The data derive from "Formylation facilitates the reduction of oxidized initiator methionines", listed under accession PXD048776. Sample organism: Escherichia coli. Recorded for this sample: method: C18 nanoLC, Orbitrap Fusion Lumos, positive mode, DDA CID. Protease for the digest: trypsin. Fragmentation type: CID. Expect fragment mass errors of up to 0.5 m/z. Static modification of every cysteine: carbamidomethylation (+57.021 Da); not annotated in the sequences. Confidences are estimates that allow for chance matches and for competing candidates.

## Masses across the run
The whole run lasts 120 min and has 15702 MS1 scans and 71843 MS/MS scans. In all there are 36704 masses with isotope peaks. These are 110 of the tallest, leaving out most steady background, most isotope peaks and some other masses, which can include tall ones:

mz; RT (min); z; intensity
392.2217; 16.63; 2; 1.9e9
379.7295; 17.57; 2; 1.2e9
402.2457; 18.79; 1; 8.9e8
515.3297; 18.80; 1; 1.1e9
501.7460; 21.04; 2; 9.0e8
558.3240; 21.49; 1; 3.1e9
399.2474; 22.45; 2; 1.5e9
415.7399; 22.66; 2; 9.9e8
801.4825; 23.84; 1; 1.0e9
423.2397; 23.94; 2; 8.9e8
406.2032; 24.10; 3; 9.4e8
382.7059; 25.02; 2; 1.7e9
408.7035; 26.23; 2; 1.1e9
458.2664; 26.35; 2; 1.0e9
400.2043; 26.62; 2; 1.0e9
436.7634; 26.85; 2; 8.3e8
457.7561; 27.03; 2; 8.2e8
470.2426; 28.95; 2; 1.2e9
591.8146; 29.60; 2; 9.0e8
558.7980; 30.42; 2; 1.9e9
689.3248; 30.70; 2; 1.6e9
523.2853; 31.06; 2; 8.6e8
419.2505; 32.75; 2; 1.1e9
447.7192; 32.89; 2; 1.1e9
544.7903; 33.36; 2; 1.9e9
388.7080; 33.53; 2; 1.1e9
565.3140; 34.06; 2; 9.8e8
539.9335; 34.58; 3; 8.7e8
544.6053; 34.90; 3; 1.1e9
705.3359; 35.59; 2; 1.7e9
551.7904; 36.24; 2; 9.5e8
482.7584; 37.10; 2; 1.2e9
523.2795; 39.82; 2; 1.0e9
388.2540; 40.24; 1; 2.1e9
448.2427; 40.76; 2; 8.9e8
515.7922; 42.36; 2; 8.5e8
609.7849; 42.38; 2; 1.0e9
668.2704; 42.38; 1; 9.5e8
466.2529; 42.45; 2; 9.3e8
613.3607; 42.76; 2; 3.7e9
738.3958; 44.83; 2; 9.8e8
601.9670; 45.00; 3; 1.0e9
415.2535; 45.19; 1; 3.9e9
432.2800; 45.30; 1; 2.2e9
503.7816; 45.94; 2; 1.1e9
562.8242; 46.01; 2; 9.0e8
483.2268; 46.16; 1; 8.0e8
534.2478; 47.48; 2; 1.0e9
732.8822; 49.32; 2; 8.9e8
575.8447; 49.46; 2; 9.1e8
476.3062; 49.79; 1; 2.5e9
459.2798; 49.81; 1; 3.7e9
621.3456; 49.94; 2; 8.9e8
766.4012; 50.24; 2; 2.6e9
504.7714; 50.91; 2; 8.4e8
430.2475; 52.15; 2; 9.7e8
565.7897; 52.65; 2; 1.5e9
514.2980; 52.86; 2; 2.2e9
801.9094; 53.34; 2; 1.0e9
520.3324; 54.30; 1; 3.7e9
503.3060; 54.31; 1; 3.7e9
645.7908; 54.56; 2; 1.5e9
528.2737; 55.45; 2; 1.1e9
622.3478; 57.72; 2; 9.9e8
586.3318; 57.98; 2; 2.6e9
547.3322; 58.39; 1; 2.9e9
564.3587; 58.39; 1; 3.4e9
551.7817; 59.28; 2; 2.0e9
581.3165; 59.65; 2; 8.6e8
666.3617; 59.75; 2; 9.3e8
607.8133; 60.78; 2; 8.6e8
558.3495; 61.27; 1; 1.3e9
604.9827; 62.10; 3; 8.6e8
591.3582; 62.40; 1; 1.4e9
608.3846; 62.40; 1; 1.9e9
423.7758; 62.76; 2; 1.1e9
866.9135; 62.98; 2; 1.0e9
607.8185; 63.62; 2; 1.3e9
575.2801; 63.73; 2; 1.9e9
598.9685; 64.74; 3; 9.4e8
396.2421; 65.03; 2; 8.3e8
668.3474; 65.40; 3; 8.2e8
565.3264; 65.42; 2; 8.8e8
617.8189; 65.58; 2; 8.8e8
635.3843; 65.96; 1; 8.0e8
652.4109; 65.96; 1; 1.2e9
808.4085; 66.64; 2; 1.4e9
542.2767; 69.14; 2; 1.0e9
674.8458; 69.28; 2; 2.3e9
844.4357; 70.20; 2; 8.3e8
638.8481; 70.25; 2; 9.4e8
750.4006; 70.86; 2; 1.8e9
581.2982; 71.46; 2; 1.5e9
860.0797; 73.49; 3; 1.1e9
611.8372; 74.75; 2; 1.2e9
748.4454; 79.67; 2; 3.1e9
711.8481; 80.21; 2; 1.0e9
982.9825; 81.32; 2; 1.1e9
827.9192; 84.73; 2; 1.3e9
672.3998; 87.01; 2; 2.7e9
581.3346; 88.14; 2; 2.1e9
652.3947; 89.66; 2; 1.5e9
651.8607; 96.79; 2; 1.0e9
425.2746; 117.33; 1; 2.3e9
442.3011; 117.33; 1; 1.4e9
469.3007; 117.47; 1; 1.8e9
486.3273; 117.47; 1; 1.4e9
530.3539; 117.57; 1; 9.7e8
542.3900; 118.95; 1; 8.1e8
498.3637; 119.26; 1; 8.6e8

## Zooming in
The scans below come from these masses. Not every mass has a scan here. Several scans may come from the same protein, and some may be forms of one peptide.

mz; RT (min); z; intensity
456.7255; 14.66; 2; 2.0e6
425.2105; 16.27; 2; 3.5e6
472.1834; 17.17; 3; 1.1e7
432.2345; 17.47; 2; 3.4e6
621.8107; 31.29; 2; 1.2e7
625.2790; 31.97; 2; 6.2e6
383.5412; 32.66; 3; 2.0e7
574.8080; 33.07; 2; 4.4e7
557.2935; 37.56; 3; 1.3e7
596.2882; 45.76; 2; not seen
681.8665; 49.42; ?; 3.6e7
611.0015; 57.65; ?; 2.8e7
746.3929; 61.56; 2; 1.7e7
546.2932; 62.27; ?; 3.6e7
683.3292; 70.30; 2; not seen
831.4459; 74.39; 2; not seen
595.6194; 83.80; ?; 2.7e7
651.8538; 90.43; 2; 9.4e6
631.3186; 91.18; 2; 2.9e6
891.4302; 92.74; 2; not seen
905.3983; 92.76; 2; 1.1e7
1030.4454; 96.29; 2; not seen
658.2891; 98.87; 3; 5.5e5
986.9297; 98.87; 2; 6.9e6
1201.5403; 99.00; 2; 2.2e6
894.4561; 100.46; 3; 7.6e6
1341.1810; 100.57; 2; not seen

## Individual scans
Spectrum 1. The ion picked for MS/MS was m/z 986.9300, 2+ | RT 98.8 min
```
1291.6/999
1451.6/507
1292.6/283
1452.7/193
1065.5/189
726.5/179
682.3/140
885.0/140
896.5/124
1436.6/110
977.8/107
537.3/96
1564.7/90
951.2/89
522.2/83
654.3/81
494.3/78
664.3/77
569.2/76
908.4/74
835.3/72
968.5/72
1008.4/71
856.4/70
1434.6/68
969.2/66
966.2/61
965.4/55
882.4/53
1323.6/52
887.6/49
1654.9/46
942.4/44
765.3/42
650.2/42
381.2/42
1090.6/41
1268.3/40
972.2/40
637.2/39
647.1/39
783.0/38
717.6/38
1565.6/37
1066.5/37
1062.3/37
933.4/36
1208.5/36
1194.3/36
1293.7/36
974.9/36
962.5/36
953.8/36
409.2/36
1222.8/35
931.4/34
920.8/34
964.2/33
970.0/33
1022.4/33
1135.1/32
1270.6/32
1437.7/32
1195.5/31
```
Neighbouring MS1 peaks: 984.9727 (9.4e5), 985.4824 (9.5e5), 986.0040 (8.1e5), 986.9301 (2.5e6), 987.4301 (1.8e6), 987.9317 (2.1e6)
Best candidate: GFGFICPEGGGEDIFAHY - very high
Protein: Cold shock-like protein CspD (cspD, P0A970)
Fragment matches:
ion	m/z
y4	537.3
y5	650.2
y6	765.3
y9	1008.4
y10	1065.5
y12	1291.6
y13	1451.6
y13^2+	726.5
y14	1564.7
y14^2+	783.0
y15^2+	856.4
y16^2+	885.0
b4	409.2
b5	522.2
b6	682.3
b8	908.4
b9	965.4
b10	1022.4
b12	1208.5
b13	1323.6
b14	1436.6
b16	1654.9
b17^2+	896.5
y8-H2O	933.4
b6-H2O	664.3
a4	381.2
a5	494.3
a6	654.3
parent-H2O^2+	977.8
y10 13C	1066.5
y12 13C	1292.6
b14 13C	1437.7
y13 13C	1452.7

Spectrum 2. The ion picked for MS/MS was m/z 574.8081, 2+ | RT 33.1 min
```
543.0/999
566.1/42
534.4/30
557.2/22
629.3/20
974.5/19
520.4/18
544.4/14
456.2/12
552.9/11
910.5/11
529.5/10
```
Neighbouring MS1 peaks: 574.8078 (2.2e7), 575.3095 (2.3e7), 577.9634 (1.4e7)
Best candidate: RETLEM(ox)VVR - high
Protein: D-amino acid dehydrogenase (dadA, P0A6J7)
Fragment matches:
ion	m/z
b5	629.3
parent-H2O^2+	566.1

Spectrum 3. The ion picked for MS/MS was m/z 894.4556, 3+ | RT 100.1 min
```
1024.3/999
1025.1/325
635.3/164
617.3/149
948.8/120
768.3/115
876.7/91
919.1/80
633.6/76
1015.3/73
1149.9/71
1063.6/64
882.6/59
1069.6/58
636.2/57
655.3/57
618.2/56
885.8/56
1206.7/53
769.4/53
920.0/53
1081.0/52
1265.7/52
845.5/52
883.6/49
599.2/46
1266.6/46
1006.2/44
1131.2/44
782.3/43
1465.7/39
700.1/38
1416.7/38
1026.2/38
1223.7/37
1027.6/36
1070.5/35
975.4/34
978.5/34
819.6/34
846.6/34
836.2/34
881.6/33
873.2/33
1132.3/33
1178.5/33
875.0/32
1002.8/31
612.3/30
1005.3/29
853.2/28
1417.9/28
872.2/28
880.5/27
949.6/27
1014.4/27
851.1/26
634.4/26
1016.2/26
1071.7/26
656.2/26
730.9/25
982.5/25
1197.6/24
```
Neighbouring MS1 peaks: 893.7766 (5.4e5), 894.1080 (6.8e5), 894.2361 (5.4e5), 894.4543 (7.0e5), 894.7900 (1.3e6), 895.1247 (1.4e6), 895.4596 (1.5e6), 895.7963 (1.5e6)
Best candidate: GYSLTIPIAQEDGAPVSTILDETYK - very high
Protein: D-amino acid dehydrogenase (dadA, P0A6J7)
Fragment matches:
ion	m/z
y5	655.3
y6	768.3
y7	881.6
y8	982.5
y9	1069.6
y11	1265.7
y15^2+	819.6
y17^2+	919.1
y18^2+	975.4
y19^2+	1024.3
y21^2+	1131.2
b6	635.3
b8	845.5
b14	1416.7
b6-H2O	617.3
b10-NH3	1027.6
b19-H2O^2+	948.8
b6-H2O 13C	618.2
b6 13C	636.2
y5 13C	656.2
y6 13C	769.4
b8 13C	846.6
y9 13C	1070.5
y11 13C	1266.6
b14 13C	1417.9

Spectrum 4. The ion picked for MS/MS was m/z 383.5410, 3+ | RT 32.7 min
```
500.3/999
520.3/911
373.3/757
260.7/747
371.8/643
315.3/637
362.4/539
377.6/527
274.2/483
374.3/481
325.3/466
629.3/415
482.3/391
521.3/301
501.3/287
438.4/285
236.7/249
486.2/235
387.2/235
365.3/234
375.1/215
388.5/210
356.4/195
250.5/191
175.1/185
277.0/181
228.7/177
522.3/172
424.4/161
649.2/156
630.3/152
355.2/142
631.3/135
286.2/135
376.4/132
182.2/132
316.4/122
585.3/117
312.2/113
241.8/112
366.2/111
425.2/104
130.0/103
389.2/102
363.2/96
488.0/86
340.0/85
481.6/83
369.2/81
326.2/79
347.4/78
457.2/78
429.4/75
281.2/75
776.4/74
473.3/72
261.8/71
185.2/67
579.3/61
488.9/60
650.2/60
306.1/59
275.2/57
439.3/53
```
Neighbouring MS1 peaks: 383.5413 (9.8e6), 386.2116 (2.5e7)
Best candidate: RETLEM(ox)VVR - very high
Protein: D-amino acid dehydrogenase (dadA, P0A6J7)
Fragment matches:
ion	m/z
y1	175.1
y2	274.2
y3	373.3
y4	520.3
y4^2+	260.7
y5	649.2
y5^2+	325.3
b2	286.2
b3	387.2
b4	500.3
b5	629.3
b5^2+	315.3
b6	776.4
b7^2+	438.4
b3-H2O	369.2
b4-H2O^2+	241.8
b5-H2O^2+	306.1
b7-H2O^2+	429.4
b8^2+ or y8-H2O^2+	488.0
parent-H2O^3+	377.6
b4 13C	501.3
y4 13C	521.3
b5 13C	630.3
y5 13C	650.2

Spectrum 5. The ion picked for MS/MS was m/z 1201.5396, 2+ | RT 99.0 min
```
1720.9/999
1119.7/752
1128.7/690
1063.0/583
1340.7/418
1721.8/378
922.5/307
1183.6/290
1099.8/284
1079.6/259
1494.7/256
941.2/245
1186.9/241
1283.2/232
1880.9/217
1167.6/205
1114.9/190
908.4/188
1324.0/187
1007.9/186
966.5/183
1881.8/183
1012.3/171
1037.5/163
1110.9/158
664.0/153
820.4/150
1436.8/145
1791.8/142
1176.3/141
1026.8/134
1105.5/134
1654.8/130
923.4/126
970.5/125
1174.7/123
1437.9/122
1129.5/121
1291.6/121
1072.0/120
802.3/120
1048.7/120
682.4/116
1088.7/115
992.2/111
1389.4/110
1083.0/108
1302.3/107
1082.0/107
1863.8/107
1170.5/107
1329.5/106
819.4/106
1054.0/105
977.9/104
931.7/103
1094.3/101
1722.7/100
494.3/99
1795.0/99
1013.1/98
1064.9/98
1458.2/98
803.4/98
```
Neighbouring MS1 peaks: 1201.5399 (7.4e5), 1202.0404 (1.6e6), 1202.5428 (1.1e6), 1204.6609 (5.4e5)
Against scan 1, the neutral mass is about 429.22 Da heavier. The peaks in common include scan 1's b6, b8, b14 and b16. Shifted by that mass: that scan's y4 to 966.5 (y8 here), y5 to 1079.6 (y9 here), y10 to 1494.7 (y14 here), y12 to 1720.9 (y16 here), y13 to 1880.9 (y17 here).
Best candidate: GFGFICPEGGGEDIFAHYSTIQ - very high
Protein: Cold shock-like protein CspD (cspD, P0A970)
Fragment matches:
ion	m/z
y7	819.4
y8	966.5
y9	1079.6
y14	1494.7
y16	1720.9
y17	1880.9
y17^2+	941.2
y20^2+	1099.8
b6	682.4
b8	908.4
b14	1436.8
b16	1654.8
b17	1791.8
b20^2+	1072.0
b21^2+	1128.7
b20-H2O^2+	1063.0
b21-H2O^2+	1119.7
a5	494.3
y16 13C	1721.8
y17 13C	1881.8

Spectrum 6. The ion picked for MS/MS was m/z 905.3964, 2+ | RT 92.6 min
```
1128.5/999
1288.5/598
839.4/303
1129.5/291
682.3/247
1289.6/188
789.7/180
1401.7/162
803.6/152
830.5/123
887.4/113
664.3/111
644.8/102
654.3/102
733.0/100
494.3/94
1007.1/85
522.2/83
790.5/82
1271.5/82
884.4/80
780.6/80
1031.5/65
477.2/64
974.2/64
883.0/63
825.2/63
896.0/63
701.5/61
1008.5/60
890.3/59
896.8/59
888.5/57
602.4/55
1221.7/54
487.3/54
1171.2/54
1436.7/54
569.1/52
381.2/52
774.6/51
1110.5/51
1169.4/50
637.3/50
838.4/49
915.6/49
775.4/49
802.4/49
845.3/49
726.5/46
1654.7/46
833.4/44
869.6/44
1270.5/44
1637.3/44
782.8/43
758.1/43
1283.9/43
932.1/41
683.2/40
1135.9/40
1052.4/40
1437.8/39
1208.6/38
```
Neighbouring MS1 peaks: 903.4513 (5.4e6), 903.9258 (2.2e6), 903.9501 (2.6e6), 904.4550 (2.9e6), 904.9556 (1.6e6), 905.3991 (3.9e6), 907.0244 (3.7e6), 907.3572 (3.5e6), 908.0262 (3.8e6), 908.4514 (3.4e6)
Compared with scan 1, the neutral mass is about 163.07 Da lighter. Shared peaks include scan 1's b5, b6, b12, b14 and b16. Shifted by that mass, divided by the ion's charge: scan 1's y5 to 487.3 (y4 here), y6 to 602.4 (y5 here), y12 to 1128.5 (y11 here), y13 to 1288.5 (y12 here), y13^2+ to 644.8 (y12^2+ here).
Best candidate: GFGFICPEGGGEDIFAH - very high
Protein: Cold shock-like protein CspD (cspD, P0A970)
Fragment matches:
ion	m/z
y4	487.3
y5	602.4
y10	1031.5
y11	1128.5
y12	1288.5
y12^2+	644.8
y13	1401.7
y13^2+	701.5
y15^2+	803.6
b5	522.2
b6	682.3
b12	1208.6
b14	1436.7
b16	1654.7
y9-H2O	884.4
y11-H2O	1110.5
y12-H2O	1270.5
b6-H2O	664.3
b8-H2O	890.3
a4	381.2
a5	494.3
a6	654.3
b6 13C	683.2
y11 13C	1129.5
y12 13C	1289.6
b14 13C	1437.8

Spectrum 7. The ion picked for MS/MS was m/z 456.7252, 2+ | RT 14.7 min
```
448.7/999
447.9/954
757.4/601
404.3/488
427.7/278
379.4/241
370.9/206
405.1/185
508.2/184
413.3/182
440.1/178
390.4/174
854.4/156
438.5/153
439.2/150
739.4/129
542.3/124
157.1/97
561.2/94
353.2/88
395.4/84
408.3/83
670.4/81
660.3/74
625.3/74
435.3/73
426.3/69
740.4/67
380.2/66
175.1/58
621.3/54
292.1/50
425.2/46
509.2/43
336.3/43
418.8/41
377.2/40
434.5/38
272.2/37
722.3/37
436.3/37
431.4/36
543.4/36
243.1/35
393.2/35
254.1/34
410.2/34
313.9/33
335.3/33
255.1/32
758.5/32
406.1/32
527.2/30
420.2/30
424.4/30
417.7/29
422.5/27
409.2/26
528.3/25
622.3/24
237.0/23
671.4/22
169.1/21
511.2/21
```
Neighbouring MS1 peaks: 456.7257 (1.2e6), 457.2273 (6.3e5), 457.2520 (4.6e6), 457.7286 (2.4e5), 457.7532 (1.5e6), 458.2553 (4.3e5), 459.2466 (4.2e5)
Best candidate: PGHLHGAHS - very high
Protein: D-amino acid dehydrogenase (dadA, P0A6J7)
Fragment matches:
ion	m/z
y2	243.1
y5	508.2
y6	621.3
y8^2+	408.3
b3	292.1
b5	542.3
b7	670.4
b8^2+	404.3
y4-H2O	353.2
y7-H2O^2+ or y4	370.9
parent-H2O^2+	447.9
parent-NH3^2+	448.7
y5 13C	509.2
b5 13C	543.4
y6 13C	622.3
b7 13C	671.4

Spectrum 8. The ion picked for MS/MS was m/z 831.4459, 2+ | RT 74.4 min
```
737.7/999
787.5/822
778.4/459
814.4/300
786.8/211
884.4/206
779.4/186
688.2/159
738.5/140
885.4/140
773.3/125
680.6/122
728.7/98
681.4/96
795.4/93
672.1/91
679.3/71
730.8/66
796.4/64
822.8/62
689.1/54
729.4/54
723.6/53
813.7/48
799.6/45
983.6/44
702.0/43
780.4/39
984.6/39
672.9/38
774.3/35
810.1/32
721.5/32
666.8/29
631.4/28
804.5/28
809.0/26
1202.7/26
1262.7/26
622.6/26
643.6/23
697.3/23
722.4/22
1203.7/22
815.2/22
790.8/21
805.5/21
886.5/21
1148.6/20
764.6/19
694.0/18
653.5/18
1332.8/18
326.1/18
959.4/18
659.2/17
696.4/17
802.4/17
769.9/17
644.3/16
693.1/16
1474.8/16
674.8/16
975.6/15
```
Best candidate: GNHASVIVPVEVEAAVA - very high
Protein: Cold shock-like protein CspD (cspD, P0A970)
Fragment matches:
ion	m/z
y7	688.2
y8	787.5
y9	884.4
y10	983.6
b7	679.3
b8	778.4
b12	1202.7
b15^2+	737.7
b16^2+	786.8
y7 13C	689.1
b8 13C	779.4
y9 13C	885.4
b12 13C	1203.7

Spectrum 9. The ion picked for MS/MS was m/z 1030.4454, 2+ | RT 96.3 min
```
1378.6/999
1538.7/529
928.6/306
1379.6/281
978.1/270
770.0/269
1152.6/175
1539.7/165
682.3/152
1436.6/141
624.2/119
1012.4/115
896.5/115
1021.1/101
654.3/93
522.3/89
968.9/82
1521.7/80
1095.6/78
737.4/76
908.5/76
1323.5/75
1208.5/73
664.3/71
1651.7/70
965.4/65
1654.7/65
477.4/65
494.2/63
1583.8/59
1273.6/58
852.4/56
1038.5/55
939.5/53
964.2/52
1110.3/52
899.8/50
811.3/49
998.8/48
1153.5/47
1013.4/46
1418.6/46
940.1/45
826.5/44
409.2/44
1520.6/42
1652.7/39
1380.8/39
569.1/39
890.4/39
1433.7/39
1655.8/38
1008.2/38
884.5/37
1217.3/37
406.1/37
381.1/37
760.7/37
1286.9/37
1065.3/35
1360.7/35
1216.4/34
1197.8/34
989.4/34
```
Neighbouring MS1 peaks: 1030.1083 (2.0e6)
Against scan 1, the neutral mass is about 87.03 Da heavier. Recurring here: that scan's b6, b8, b9, b12, b13, b14, b16 and b17^2+. Shifted by that mass: scan 1's y4 to 624.2 (y5 here), y5 to 737.4 (y6 here), y6 to 852.4 (y7 here), y9 to 1095.6 (y10 here), y10 to 1152.6 (y11 here).
Best candidate: GFGFICPEGGGEDIFAHYS - very high
Protein: Cold shock-like protein CspD (cspD, P0A970)
Fragment matches:
ion	m/z
y3	406.1
y5	624.2
y6	737.4
y7	852.4
y9	1038.5
y10	1095.6
y11	1152.6
y13	1378.6
y14	1538.7
y14^2+	770.0
y15	1651.7
y15^2+	826.5
y17^2+	928.6
b4	409.2
b5	522.3
b6	682.3
b8	908.5
b9	965.4
b12	1208.5
b13	1323.5
b14	1436.6
b15	1583.8
b16	1654.7
b17^2+	896.5
b18^2+	978.1
y13-H2O	1360.7
y14-H2O	1520.6
b6-H2O	664.3
b8-H2O	890.4
b14-H2O	1418.6
b18-H2O^2+	968.9
a4	381.1
a5	494.2
a6	654.3
parent-H2O^2+	1021.1
y11 13C	1153.5
y13 13C	1379.6
y14 13C	1539.7
y15 13C	1652.7
b16 13C	1655.8

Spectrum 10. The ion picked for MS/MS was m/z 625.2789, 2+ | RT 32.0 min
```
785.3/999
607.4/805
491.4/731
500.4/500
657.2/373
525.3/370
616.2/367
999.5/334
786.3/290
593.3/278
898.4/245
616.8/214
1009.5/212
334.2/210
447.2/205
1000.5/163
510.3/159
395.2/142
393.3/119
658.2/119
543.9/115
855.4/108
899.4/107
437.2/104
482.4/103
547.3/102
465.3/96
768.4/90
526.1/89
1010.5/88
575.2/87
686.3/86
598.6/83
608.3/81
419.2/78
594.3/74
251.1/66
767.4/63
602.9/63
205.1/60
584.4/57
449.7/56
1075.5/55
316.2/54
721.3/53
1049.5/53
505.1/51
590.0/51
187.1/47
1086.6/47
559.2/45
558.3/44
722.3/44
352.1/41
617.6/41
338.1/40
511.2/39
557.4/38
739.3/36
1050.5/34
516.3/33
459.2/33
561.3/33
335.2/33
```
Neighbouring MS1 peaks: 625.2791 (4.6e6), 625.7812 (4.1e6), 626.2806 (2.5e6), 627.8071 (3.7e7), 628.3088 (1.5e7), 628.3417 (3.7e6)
Best candidate: YSTIQM(ox)DGYR - very high
Protein: Cold shock-like protein CspD (cspD, P0A970)
Fragment matches:
ion	m/z
y2	338.1
y3	395.2
y4	510.3
y5	657.2
y6	785.3
y6^2+	393.3
y7	898.4
y7^2+	449.7
y8	999.5
y8^2+	500.4
y9	1086.6
y9^2+	543.9
b2	251.1
b3	352.1
b4	465.3
b5	593.3
b7	855.4
b9	1075.5
y6-H2O	767.4
y6-NH3	768.4
y8-H2O^2+	491.4
b3-H2O	334.2
b4-H2O	447.2
b5-H2O	575.2
a4	437.2
parent-H2O^2+	616.2
y4 13C	511.2
b5 13C	594.3
y5 13C	658.2
y6 13C	786.3
y7 13C	899.4
y8 13C	1000.5

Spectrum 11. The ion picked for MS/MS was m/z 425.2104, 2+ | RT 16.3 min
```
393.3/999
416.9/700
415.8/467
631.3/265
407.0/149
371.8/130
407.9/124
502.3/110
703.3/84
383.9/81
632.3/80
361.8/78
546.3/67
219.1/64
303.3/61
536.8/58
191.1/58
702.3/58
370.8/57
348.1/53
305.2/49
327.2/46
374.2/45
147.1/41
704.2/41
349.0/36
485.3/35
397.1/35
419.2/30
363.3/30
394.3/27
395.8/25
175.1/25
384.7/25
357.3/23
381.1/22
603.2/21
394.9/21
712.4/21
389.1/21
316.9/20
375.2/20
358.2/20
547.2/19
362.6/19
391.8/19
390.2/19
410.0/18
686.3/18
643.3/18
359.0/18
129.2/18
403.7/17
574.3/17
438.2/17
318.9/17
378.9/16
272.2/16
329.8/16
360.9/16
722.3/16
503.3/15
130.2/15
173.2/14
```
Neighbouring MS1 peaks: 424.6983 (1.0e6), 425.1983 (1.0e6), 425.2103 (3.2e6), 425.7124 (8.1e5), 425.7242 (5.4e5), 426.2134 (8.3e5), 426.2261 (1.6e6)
Best candidate: M(ox)AEQAGVK - very high
Protein: D-amino acid dehydrogenase (dadA, P0A6J7)
Fragment matches:
ion	m/z
y1	147.1
y3	303.3
y4	374.2
y5	502.3
y6	631.3
y7	702.3
b2	219.1
b3	348.1
b7	703.3
y4-NH3	357.3
y5-NH3	485.3
a2	191.1
parent-H2O^2+	415.8
y5 13C	503.3
y6 13C	632.3
b7 13C	704.2

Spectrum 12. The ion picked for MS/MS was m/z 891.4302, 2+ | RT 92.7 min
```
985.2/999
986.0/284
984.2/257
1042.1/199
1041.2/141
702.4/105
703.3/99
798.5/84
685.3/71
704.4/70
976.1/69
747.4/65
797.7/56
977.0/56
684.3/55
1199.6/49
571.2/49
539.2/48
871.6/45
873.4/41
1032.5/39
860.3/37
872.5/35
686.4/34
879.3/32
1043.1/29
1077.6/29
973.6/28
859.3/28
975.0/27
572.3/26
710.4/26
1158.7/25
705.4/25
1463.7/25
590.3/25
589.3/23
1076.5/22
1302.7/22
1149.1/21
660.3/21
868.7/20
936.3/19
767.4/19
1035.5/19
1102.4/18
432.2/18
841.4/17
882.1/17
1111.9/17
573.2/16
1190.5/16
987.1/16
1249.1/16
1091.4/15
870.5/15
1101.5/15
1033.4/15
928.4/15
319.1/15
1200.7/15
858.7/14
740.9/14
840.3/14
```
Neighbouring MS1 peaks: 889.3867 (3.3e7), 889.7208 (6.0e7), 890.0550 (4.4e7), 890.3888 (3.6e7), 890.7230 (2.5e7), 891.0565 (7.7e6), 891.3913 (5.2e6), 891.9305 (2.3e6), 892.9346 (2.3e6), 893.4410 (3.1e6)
Best candidate: TM(ox)ACGSGQLLSDLLSGR - high
Protein: D-amino acid dehydrogenase (dadA, P0A6J7)
Fragment matches:
ion	m/z
y3	319.1
y6	660.3
y7	747.4
y8	860.3
y9	973.6
y11	1158.7
y13	1302.7
b10	1035.5
b14	1463.7

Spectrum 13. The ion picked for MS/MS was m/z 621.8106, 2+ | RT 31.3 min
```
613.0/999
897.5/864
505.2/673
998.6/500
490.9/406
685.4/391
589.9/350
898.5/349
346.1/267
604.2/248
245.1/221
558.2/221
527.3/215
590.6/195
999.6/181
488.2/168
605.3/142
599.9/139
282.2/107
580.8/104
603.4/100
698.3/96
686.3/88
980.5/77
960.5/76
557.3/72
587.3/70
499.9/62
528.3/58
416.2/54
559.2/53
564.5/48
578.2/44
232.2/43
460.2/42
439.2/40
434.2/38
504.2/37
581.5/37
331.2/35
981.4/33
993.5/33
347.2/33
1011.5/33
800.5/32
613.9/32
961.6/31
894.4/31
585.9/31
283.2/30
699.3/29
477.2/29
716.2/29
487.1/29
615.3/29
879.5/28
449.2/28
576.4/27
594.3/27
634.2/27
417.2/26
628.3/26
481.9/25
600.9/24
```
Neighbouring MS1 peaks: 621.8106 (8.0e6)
Best candidate: PM(ox)TPDGTPVVGR - very high
Protein: D-amino acid dehydrogenase (dadA, P0A6J7)
Fragment matches:
ion	m/z
y2	232.2
y3	331.2
y5	527.3
y6	628.3
y7	685.4
y8	800.5
y9	897.5
y10	998.6
b2	245.1
b3	346.1
b5	558.2
b6	615.3
b7	716.2
b10	1011.5
y9-H2O	879.5
y10-H2O	980.5
y10-H2O^2+	490.9
b7-H2O	698.3
b9-H2O	894.4
b10-H2O	993.5
parent-H2O^2+	613.0
y5 13C	528.3
b5 13C	559.2
y7 13C	686.3
b7-H2O 13C	699.3
y9 13C	898.5
y10 13C	999.6

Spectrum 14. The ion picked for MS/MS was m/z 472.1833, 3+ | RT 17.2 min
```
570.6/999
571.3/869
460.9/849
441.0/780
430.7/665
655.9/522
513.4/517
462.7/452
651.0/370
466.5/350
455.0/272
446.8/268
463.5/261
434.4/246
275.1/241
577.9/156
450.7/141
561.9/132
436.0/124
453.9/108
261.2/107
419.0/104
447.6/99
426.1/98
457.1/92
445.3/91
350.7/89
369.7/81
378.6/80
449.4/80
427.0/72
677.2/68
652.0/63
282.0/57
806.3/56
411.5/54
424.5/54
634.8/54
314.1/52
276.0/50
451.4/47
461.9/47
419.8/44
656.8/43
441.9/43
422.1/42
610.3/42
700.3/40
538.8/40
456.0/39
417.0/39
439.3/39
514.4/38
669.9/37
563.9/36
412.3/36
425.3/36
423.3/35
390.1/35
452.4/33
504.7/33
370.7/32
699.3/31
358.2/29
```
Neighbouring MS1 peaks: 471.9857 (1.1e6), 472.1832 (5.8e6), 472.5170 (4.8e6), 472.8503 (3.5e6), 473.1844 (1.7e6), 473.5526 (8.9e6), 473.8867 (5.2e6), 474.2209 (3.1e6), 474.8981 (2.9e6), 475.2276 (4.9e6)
Best candidate: NCDTSHYM(ox)ENK - very high
Protein: D-amino acid dehydrogenase (dadA, P0A6J7)
Fragment matches:
ion	m/z
y2	261.2
y5	700.3
y5^2+	350.7
y6^2+	419.0
y7^2+	462.7
y9^2+	570.6
y10^2+	651.0
y10^3+	434.4
b2	275.1
b9^2+	577.9
y7-H2O^2+	453.9
y9-H2O^2+	561.9
b7-H2O^2+	430.7
y8^2+ or b8^2+	513.4
parent-H2O^3+	466.5

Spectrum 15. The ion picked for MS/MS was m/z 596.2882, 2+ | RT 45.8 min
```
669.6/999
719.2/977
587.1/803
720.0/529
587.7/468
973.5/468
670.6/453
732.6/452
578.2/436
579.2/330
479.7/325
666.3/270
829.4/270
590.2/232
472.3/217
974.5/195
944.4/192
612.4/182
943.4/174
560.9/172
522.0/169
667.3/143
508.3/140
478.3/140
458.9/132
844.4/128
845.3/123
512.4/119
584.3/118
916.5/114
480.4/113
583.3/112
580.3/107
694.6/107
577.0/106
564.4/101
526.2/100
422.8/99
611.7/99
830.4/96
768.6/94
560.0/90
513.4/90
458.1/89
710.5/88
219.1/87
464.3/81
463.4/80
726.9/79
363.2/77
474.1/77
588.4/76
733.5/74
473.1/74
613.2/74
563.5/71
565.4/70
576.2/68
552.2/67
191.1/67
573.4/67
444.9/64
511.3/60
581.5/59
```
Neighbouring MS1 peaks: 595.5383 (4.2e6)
Best candidate: AFGSYSTAM(ox)LK - very high
Protein: D-amino acid dehydrogenase (dadA, P0A6J7)
Fragment matches:
ion	m/z
y4	478.3
y6	666.3
y7	829.4
y8	916.5
y8^2+	458.9
y9	973.5
y10^2+	560.9
b2	219.1
b4	363.2
b5	526.2
b6	613.2
b5-H2O	508.3
a2	191.1
parent-H2O^2+	587.1
y6 13C	667.3
y7 13C	830.4
y9 13C	974.5

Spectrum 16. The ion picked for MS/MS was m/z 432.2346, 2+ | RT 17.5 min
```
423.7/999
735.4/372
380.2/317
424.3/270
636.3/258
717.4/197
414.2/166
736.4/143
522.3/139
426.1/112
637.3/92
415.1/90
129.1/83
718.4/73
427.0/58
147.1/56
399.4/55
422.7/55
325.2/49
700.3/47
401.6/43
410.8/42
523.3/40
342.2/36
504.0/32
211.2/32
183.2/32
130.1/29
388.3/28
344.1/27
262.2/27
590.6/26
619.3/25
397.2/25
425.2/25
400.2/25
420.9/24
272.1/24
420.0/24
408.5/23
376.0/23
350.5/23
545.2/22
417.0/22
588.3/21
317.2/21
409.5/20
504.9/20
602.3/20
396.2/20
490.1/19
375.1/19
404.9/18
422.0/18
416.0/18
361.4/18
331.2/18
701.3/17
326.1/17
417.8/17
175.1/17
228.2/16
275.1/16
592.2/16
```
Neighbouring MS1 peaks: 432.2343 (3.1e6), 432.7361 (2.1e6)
Best candidate: KVNPYDK - very high
Protein: Anaerobic ribonucleoside-triphosphate reductase (nrdD, P28903)
Fragment matches:
ion	m/z
y1	147.1
y2	262.2
y3	425.2
y4	522.3
y5	636.3
y6	735.4
b3	342.2
b5	602.3
b6	717.4
y1-H2O	129.1
y5-NH3	619.3
b2-NH3	211.2
b3-NH3	325.2
b6-NH3	700.3
parent-H2O^2+	423.7
y4 13C	523.3
y5 13C	637.3
b6-NH3 13C	701.3
y6 13C	736.4

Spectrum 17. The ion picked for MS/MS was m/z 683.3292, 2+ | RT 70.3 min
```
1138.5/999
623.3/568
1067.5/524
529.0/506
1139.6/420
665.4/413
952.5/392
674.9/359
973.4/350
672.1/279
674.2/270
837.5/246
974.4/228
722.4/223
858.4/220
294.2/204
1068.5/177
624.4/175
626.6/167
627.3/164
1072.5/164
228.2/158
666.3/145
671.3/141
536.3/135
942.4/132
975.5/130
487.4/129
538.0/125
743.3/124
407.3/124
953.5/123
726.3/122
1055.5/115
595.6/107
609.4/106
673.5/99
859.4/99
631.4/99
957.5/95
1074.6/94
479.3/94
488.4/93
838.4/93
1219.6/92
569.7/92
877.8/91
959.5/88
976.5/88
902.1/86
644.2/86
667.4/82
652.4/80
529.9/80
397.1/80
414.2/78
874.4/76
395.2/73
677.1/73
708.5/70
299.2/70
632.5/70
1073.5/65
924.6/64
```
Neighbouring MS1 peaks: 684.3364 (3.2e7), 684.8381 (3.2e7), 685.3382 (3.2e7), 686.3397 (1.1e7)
Best candidate: LNADDDVSEIFK - very high
Protein: Anaerobic ribonucleoside-triphosphate reductase (nrdD, P28903)
Fragment matches:
ion	m/z
y2	294.2
y3	407.3
y4	536.3
y5	623.3
y6	722.4
y7	837.5
y8	952.5
y9	1067.5
y10	1138.5
y10^2+	569.7
b2	228.2
b3	299.2
b4	414.2
b6	644.2
b7	743.3
b9	959.5
b10	1072.5
b11	1219.6
b4-NH3	397.1
b6-NH3	627.3
b7-NH3	726.3
b9-NH3	942.4
b10-NH3	1055.5
parent-H2O^2+	674.2
y5 13C	624.4
y7 13C	838.4
y8 13C	953.5
y9 13C	1068.5
b10 13C	1073.5
y10 13C	1139.6

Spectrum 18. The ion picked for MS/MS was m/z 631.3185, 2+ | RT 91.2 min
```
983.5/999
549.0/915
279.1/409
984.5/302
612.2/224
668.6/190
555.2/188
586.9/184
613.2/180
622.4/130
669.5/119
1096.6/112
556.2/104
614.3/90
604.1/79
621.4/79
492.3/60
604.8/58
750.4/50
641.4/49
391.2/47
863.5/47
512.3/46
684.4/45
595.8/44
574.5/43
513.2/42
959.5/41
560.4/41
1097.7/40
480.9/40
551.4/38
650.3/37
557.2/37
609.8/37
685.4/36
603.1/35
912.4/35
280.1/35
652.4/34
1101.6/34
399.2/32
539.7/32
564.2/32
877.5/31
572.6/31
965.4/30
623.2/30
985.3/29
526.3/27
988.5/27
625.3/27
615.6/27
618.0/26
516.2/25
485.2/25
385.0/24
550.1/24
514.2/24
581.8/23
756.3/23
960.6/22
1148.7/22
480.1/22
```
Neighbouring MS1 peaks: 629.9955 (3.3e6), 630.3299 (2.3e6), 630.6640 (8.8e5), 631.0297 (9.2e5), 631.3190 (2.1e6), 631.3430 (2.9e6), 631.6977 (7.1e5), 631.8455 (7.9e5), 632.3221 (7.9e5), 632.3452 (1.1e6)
Best candidate: DIAVLEDAGVPY - moderate
Protein: D-amino acid dehydrogenase (dadA, P0A6J7), if the peptide is right
Fragment matches:
ion	m/z
y2	279.1
y6	621.4
y7	750.4
y8	863.5
b4	399.2
b5	512.3
b6	641.4
b10	983.5
parent-H2O^2+	622.4
b10 13C	984.5

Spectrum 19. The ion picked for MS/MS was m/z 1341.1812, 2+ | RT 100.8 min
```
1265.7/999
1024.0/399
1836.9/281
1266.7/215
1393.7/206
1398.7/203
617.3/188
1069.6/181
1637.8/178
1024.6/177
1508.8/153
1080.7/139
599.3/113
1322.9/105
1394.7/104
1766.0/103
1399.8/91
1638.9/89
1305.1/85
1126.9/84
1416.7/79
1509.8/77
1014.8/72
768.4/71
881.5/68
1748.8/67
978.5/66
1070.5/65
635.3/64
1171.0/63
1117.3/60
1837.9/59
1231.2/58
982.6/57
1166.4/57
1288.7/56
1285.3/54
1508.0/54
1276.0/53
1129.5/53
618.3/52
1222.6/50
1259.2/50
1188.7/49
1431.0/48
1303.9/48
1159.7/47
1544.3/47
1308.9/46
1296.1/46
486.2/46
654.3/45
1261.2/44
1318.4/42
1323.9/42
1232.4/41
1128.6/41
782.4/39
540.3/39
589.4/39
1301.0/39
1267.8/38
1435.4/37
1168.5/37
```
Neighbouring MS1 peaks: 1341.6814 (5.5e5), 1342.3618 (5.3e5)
The same neutral mass as scan 3, at another charge. Shared peaks include scan 3's b6, b14, y6, y7, y8, y9, y11 and y19^2+.
Best candidate: GYSLTIPIAQEDGAPVSTILDETYK - very high
Protein: D-amino acid dehydrogenase (dadA, P0A6J7)
Fragment matches:
ion	m/z
y4	540.3
y6	768.4
y7	881.5
y8	982.6
y9	1069.6
y10	1168.5
y11	1265.7
y13	1393.7
y14	1508.8
y15	1637.8
y16	1766.0
y17	1836.9
y19^2+	1024.0
y20^2+	1080.7
y23^2+	1231.2
b6	635.3
b12	1288.7
b14	1416.7
y16-NH3	1748.8
b6-H2O	617.3
b14-H2O	1398.7
y9 13C	1070.5
y11 13C	1266.7
y13 13C	1394.7
b14-H2O 13C	1399.8
y14 13C	1509.8
y15 13C	1638.9
y17 13C	1837.9

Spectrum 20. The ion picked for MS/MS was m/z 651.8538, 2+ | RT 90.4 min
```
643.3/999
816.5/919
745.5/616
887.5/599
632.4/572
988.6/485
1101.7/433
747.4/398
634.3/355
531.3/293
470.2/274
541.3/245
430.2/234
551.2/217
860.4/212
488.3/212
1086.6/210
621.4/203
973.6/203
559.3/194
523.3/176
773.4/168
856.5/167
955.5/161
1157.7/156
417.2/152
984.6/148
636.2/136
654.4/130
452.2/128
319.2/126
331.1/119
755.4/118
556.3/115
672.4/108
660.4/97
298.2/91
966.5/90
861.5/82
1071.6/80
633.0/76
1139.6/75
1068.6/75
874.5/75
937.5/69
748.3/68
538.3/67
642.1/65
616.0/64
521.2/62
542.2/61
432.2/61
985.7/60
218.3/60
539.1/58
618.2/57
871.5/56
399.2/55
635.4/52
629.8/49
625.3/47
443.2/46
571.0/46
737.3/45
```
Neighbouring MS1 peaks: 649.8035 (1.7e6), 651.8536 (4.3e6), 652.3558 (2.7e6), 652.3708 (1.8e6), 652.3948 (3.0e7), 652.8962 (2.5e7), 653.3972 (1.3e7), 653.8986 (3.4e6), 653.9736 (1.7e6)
Relative to scan 12, this peptide measures about 479.15 Da lighter. Recurring here: that scan's y3, y6, y7, y8 and y9. Moved by the same mass: that scan's b10 to 556.3 (b6 here), b14 to 984.6 (b10 here).
Best candidate: GSGQLLSDLLSGR - very high
Protein: D-amino acid dehydrogenase (dadA, P0A6J7)
Fragment matches:
ion	m/z
y3	319.2
y4	432.2
y6	660.4
y6^2+	331.1
y7	747.4
y8	860.4
y9	973.6
y10	1101.7
y10^2+	551.2
b5	443.2
b6	556.3
b9	871.5
b10	984.6
b11	1071.6
y9-H2O	955.5
b6-H2O	538.3
b7-H2O	625.3
b10-H2O	966.5
y7 13C	748.3
y8 13C	861.5
b10 13C	985.7

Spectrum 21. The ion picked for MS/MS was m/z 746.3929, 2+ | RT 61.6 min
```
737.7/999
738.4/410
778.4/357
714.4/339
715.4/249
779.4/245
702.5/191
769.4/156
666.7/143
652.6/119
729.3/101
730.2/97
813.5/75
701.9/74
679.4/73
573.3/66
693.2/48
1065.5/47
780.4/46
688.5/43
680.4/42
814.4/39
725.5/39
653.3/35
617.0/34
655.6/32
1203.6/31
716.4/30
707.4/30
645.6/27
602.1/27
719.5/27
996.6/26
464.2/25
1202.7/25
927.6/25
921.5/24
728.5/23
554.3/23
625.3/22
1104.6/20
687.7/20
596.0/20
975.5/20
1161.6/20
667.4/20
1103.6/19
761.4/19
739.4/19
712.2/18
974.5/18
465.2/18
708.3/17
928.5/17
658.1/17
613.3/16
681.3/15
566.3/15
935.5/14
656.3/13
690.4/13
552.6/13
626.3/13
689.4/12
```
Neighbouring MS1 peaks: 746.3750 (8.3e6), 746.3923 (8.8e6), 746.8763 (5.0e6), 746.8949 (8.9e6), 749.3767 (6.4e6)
Against scan 8, this peptide measures about 170.11 Da lighter. Shared peaks include that scan's b7, b8 and b12. Shifted by that mass: scan 8's y9 to 714.4 (y7 here), y10 to 813.5 (y8 here).
Best candidate: GNHASVIVPVEVEAA - very high
Protein: Cold shock-like protein CspD (cspD, P0A970)
Fragment matches:
ion	m/z
y7	714.4
y8	813.5
b7	679.4
b8	778.4
b12	1202.7
b13^2+	666.7
parent-H2O^2+	737.7
b7 13C	680.4
y8 13C	814.4

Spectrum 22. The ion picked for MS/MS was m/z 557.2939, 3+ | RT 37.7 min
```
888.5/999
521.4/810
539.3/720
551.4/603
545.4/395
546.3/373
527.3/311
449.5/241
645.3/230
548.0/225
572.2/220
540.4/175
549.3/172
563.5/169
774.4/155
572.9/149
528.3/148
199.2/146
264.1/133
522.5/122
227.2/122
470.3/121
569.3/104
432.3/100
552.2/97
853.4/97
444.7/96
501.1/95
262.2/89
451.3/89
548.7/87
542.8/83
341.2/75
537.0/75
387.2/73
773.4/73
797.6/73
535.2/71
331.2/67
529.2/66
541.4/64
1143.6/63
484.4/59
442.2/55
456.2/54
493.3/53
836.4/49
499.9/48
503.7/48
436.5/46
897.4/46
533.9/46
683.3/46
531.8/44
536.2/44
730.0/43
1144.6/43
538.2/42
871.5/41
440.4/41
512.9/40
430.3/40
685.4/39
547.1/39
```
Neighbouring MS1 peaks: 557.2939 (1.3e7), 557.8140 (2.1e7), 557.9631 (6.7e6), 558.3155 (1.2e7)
Relative to scan 13, the neutral mass is about 427.25 Da heavier. The peaks in common include scan 13's y3, y5, y7 and y9. Moved by the same mass: that scan's b3 to 773.4 (b7 here), b7 to 1143.6 (b11 here).
Best candidate: TGLRPM(ox)TPDGTPVVGR - very high
Protein: D-amino acid dehydrogenase (dadA, P0A6J7)
Fragment matches:
ion	m/z
y3	331.2
y4	430.3
y5	527.3
y5^2+	264.1
y7	685.4
y9	897.4
y9^2+	449.5
y10^2+	499.9
b7	773.4
b7^2+	387.2
b9^2+	493.3
b10^2+	521.4
b11	1143.6
b11^2+	572.2
b11-H2O^2+	563.5
parent-H2O^3+	551.4
y5 13C	528.3
b11 13C	1144.6

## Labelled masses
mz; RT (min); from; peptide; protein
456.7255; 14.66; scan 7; PGHLHGAHS; dadA
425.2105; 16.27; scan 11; M(ox)AEQAGVK; dadA
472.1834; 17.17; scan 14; NCDTSHYM(ox)ENK; dadA
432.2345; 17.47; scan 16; KVNPYDK; nrdD
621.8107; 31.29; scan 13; PM(ox)TPDGTPVVGR; dadA
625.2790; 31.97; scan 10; YSTIQM(ox)DGYR; cspD
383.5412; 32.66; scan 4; RETLEM(ox)VVR; dadA
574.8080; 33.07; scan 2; RETLEM(ox)VVR; dadA
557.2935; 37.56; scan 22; TGLRPM(ox)TPDGTPVVGR; dadA
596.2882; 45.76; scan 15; AFGSYSTAM(ox)LK; dadA
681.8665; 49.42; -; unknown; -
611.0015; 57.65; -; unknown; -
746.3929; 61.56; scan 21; GNHASVIVPVEVEAA; cspD
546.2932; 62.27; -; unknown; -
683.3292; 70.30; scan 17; LNADDDVSEIFK; nrdD
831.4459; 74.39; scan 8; GNHASVIVPVEVEAAVA; cspD
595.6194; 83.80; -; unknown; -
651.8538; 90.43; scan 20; GSGQLLSDLLSGR; dadA
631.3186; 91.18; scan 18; DIAVLEDAGVPY (uncertain); dadA, if the peptide is right
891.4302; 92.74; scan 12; TM(ox)ACGSGQLLSDLLSGR; dadA
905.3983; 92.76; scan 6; GFGFICPEGGGEDIFAH; cspD
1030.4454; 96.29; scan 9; GFGFICPEGGGEDIFAHYS; cspD
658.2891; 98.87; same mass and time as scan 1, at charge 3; GFGFICPEGGGEDIFAHY; cspD
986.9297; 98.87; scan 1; GFGFICPEGGGEDIFAHY; cspD
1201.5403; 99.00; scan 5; GFGFICPEGGGEDIFAHYSTIQ; cspD
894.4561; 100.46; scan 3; GYSLTIPIAQEDGAPVSTILDETYK; dadA
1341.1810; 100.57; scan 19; GYSLTIPIAQEDGAPVSTILDETYK; dadA

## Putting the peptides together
- Scans 1, 5, 6, 8, 9, 10 and 21: 7 peptides of Cold shock-like protein CspD (cspD, P0A970). These scans cover residues 14-40 and 58-74 of its 74 residues.
- Scans 2, 3, 4, 7, 11, 12, 13, 14, 15, 19, 20 and 22: 10 peptides of D-amino acid dehydrogenase (dadA, P0A6J7). These scans cover residues 95-105, 210-217, 252-262, 274-298, 328-336, 352-367, 385-401 and 424-432 of its 432 residues. Scan 18 may belong here too.
- Scans 16 and 17: 2 peptides of Anaerobic ribonucleoside-triphosphate reductase (nrdD, P28903). These scans cover residues 470-481 and 584-590 of its 712 residues.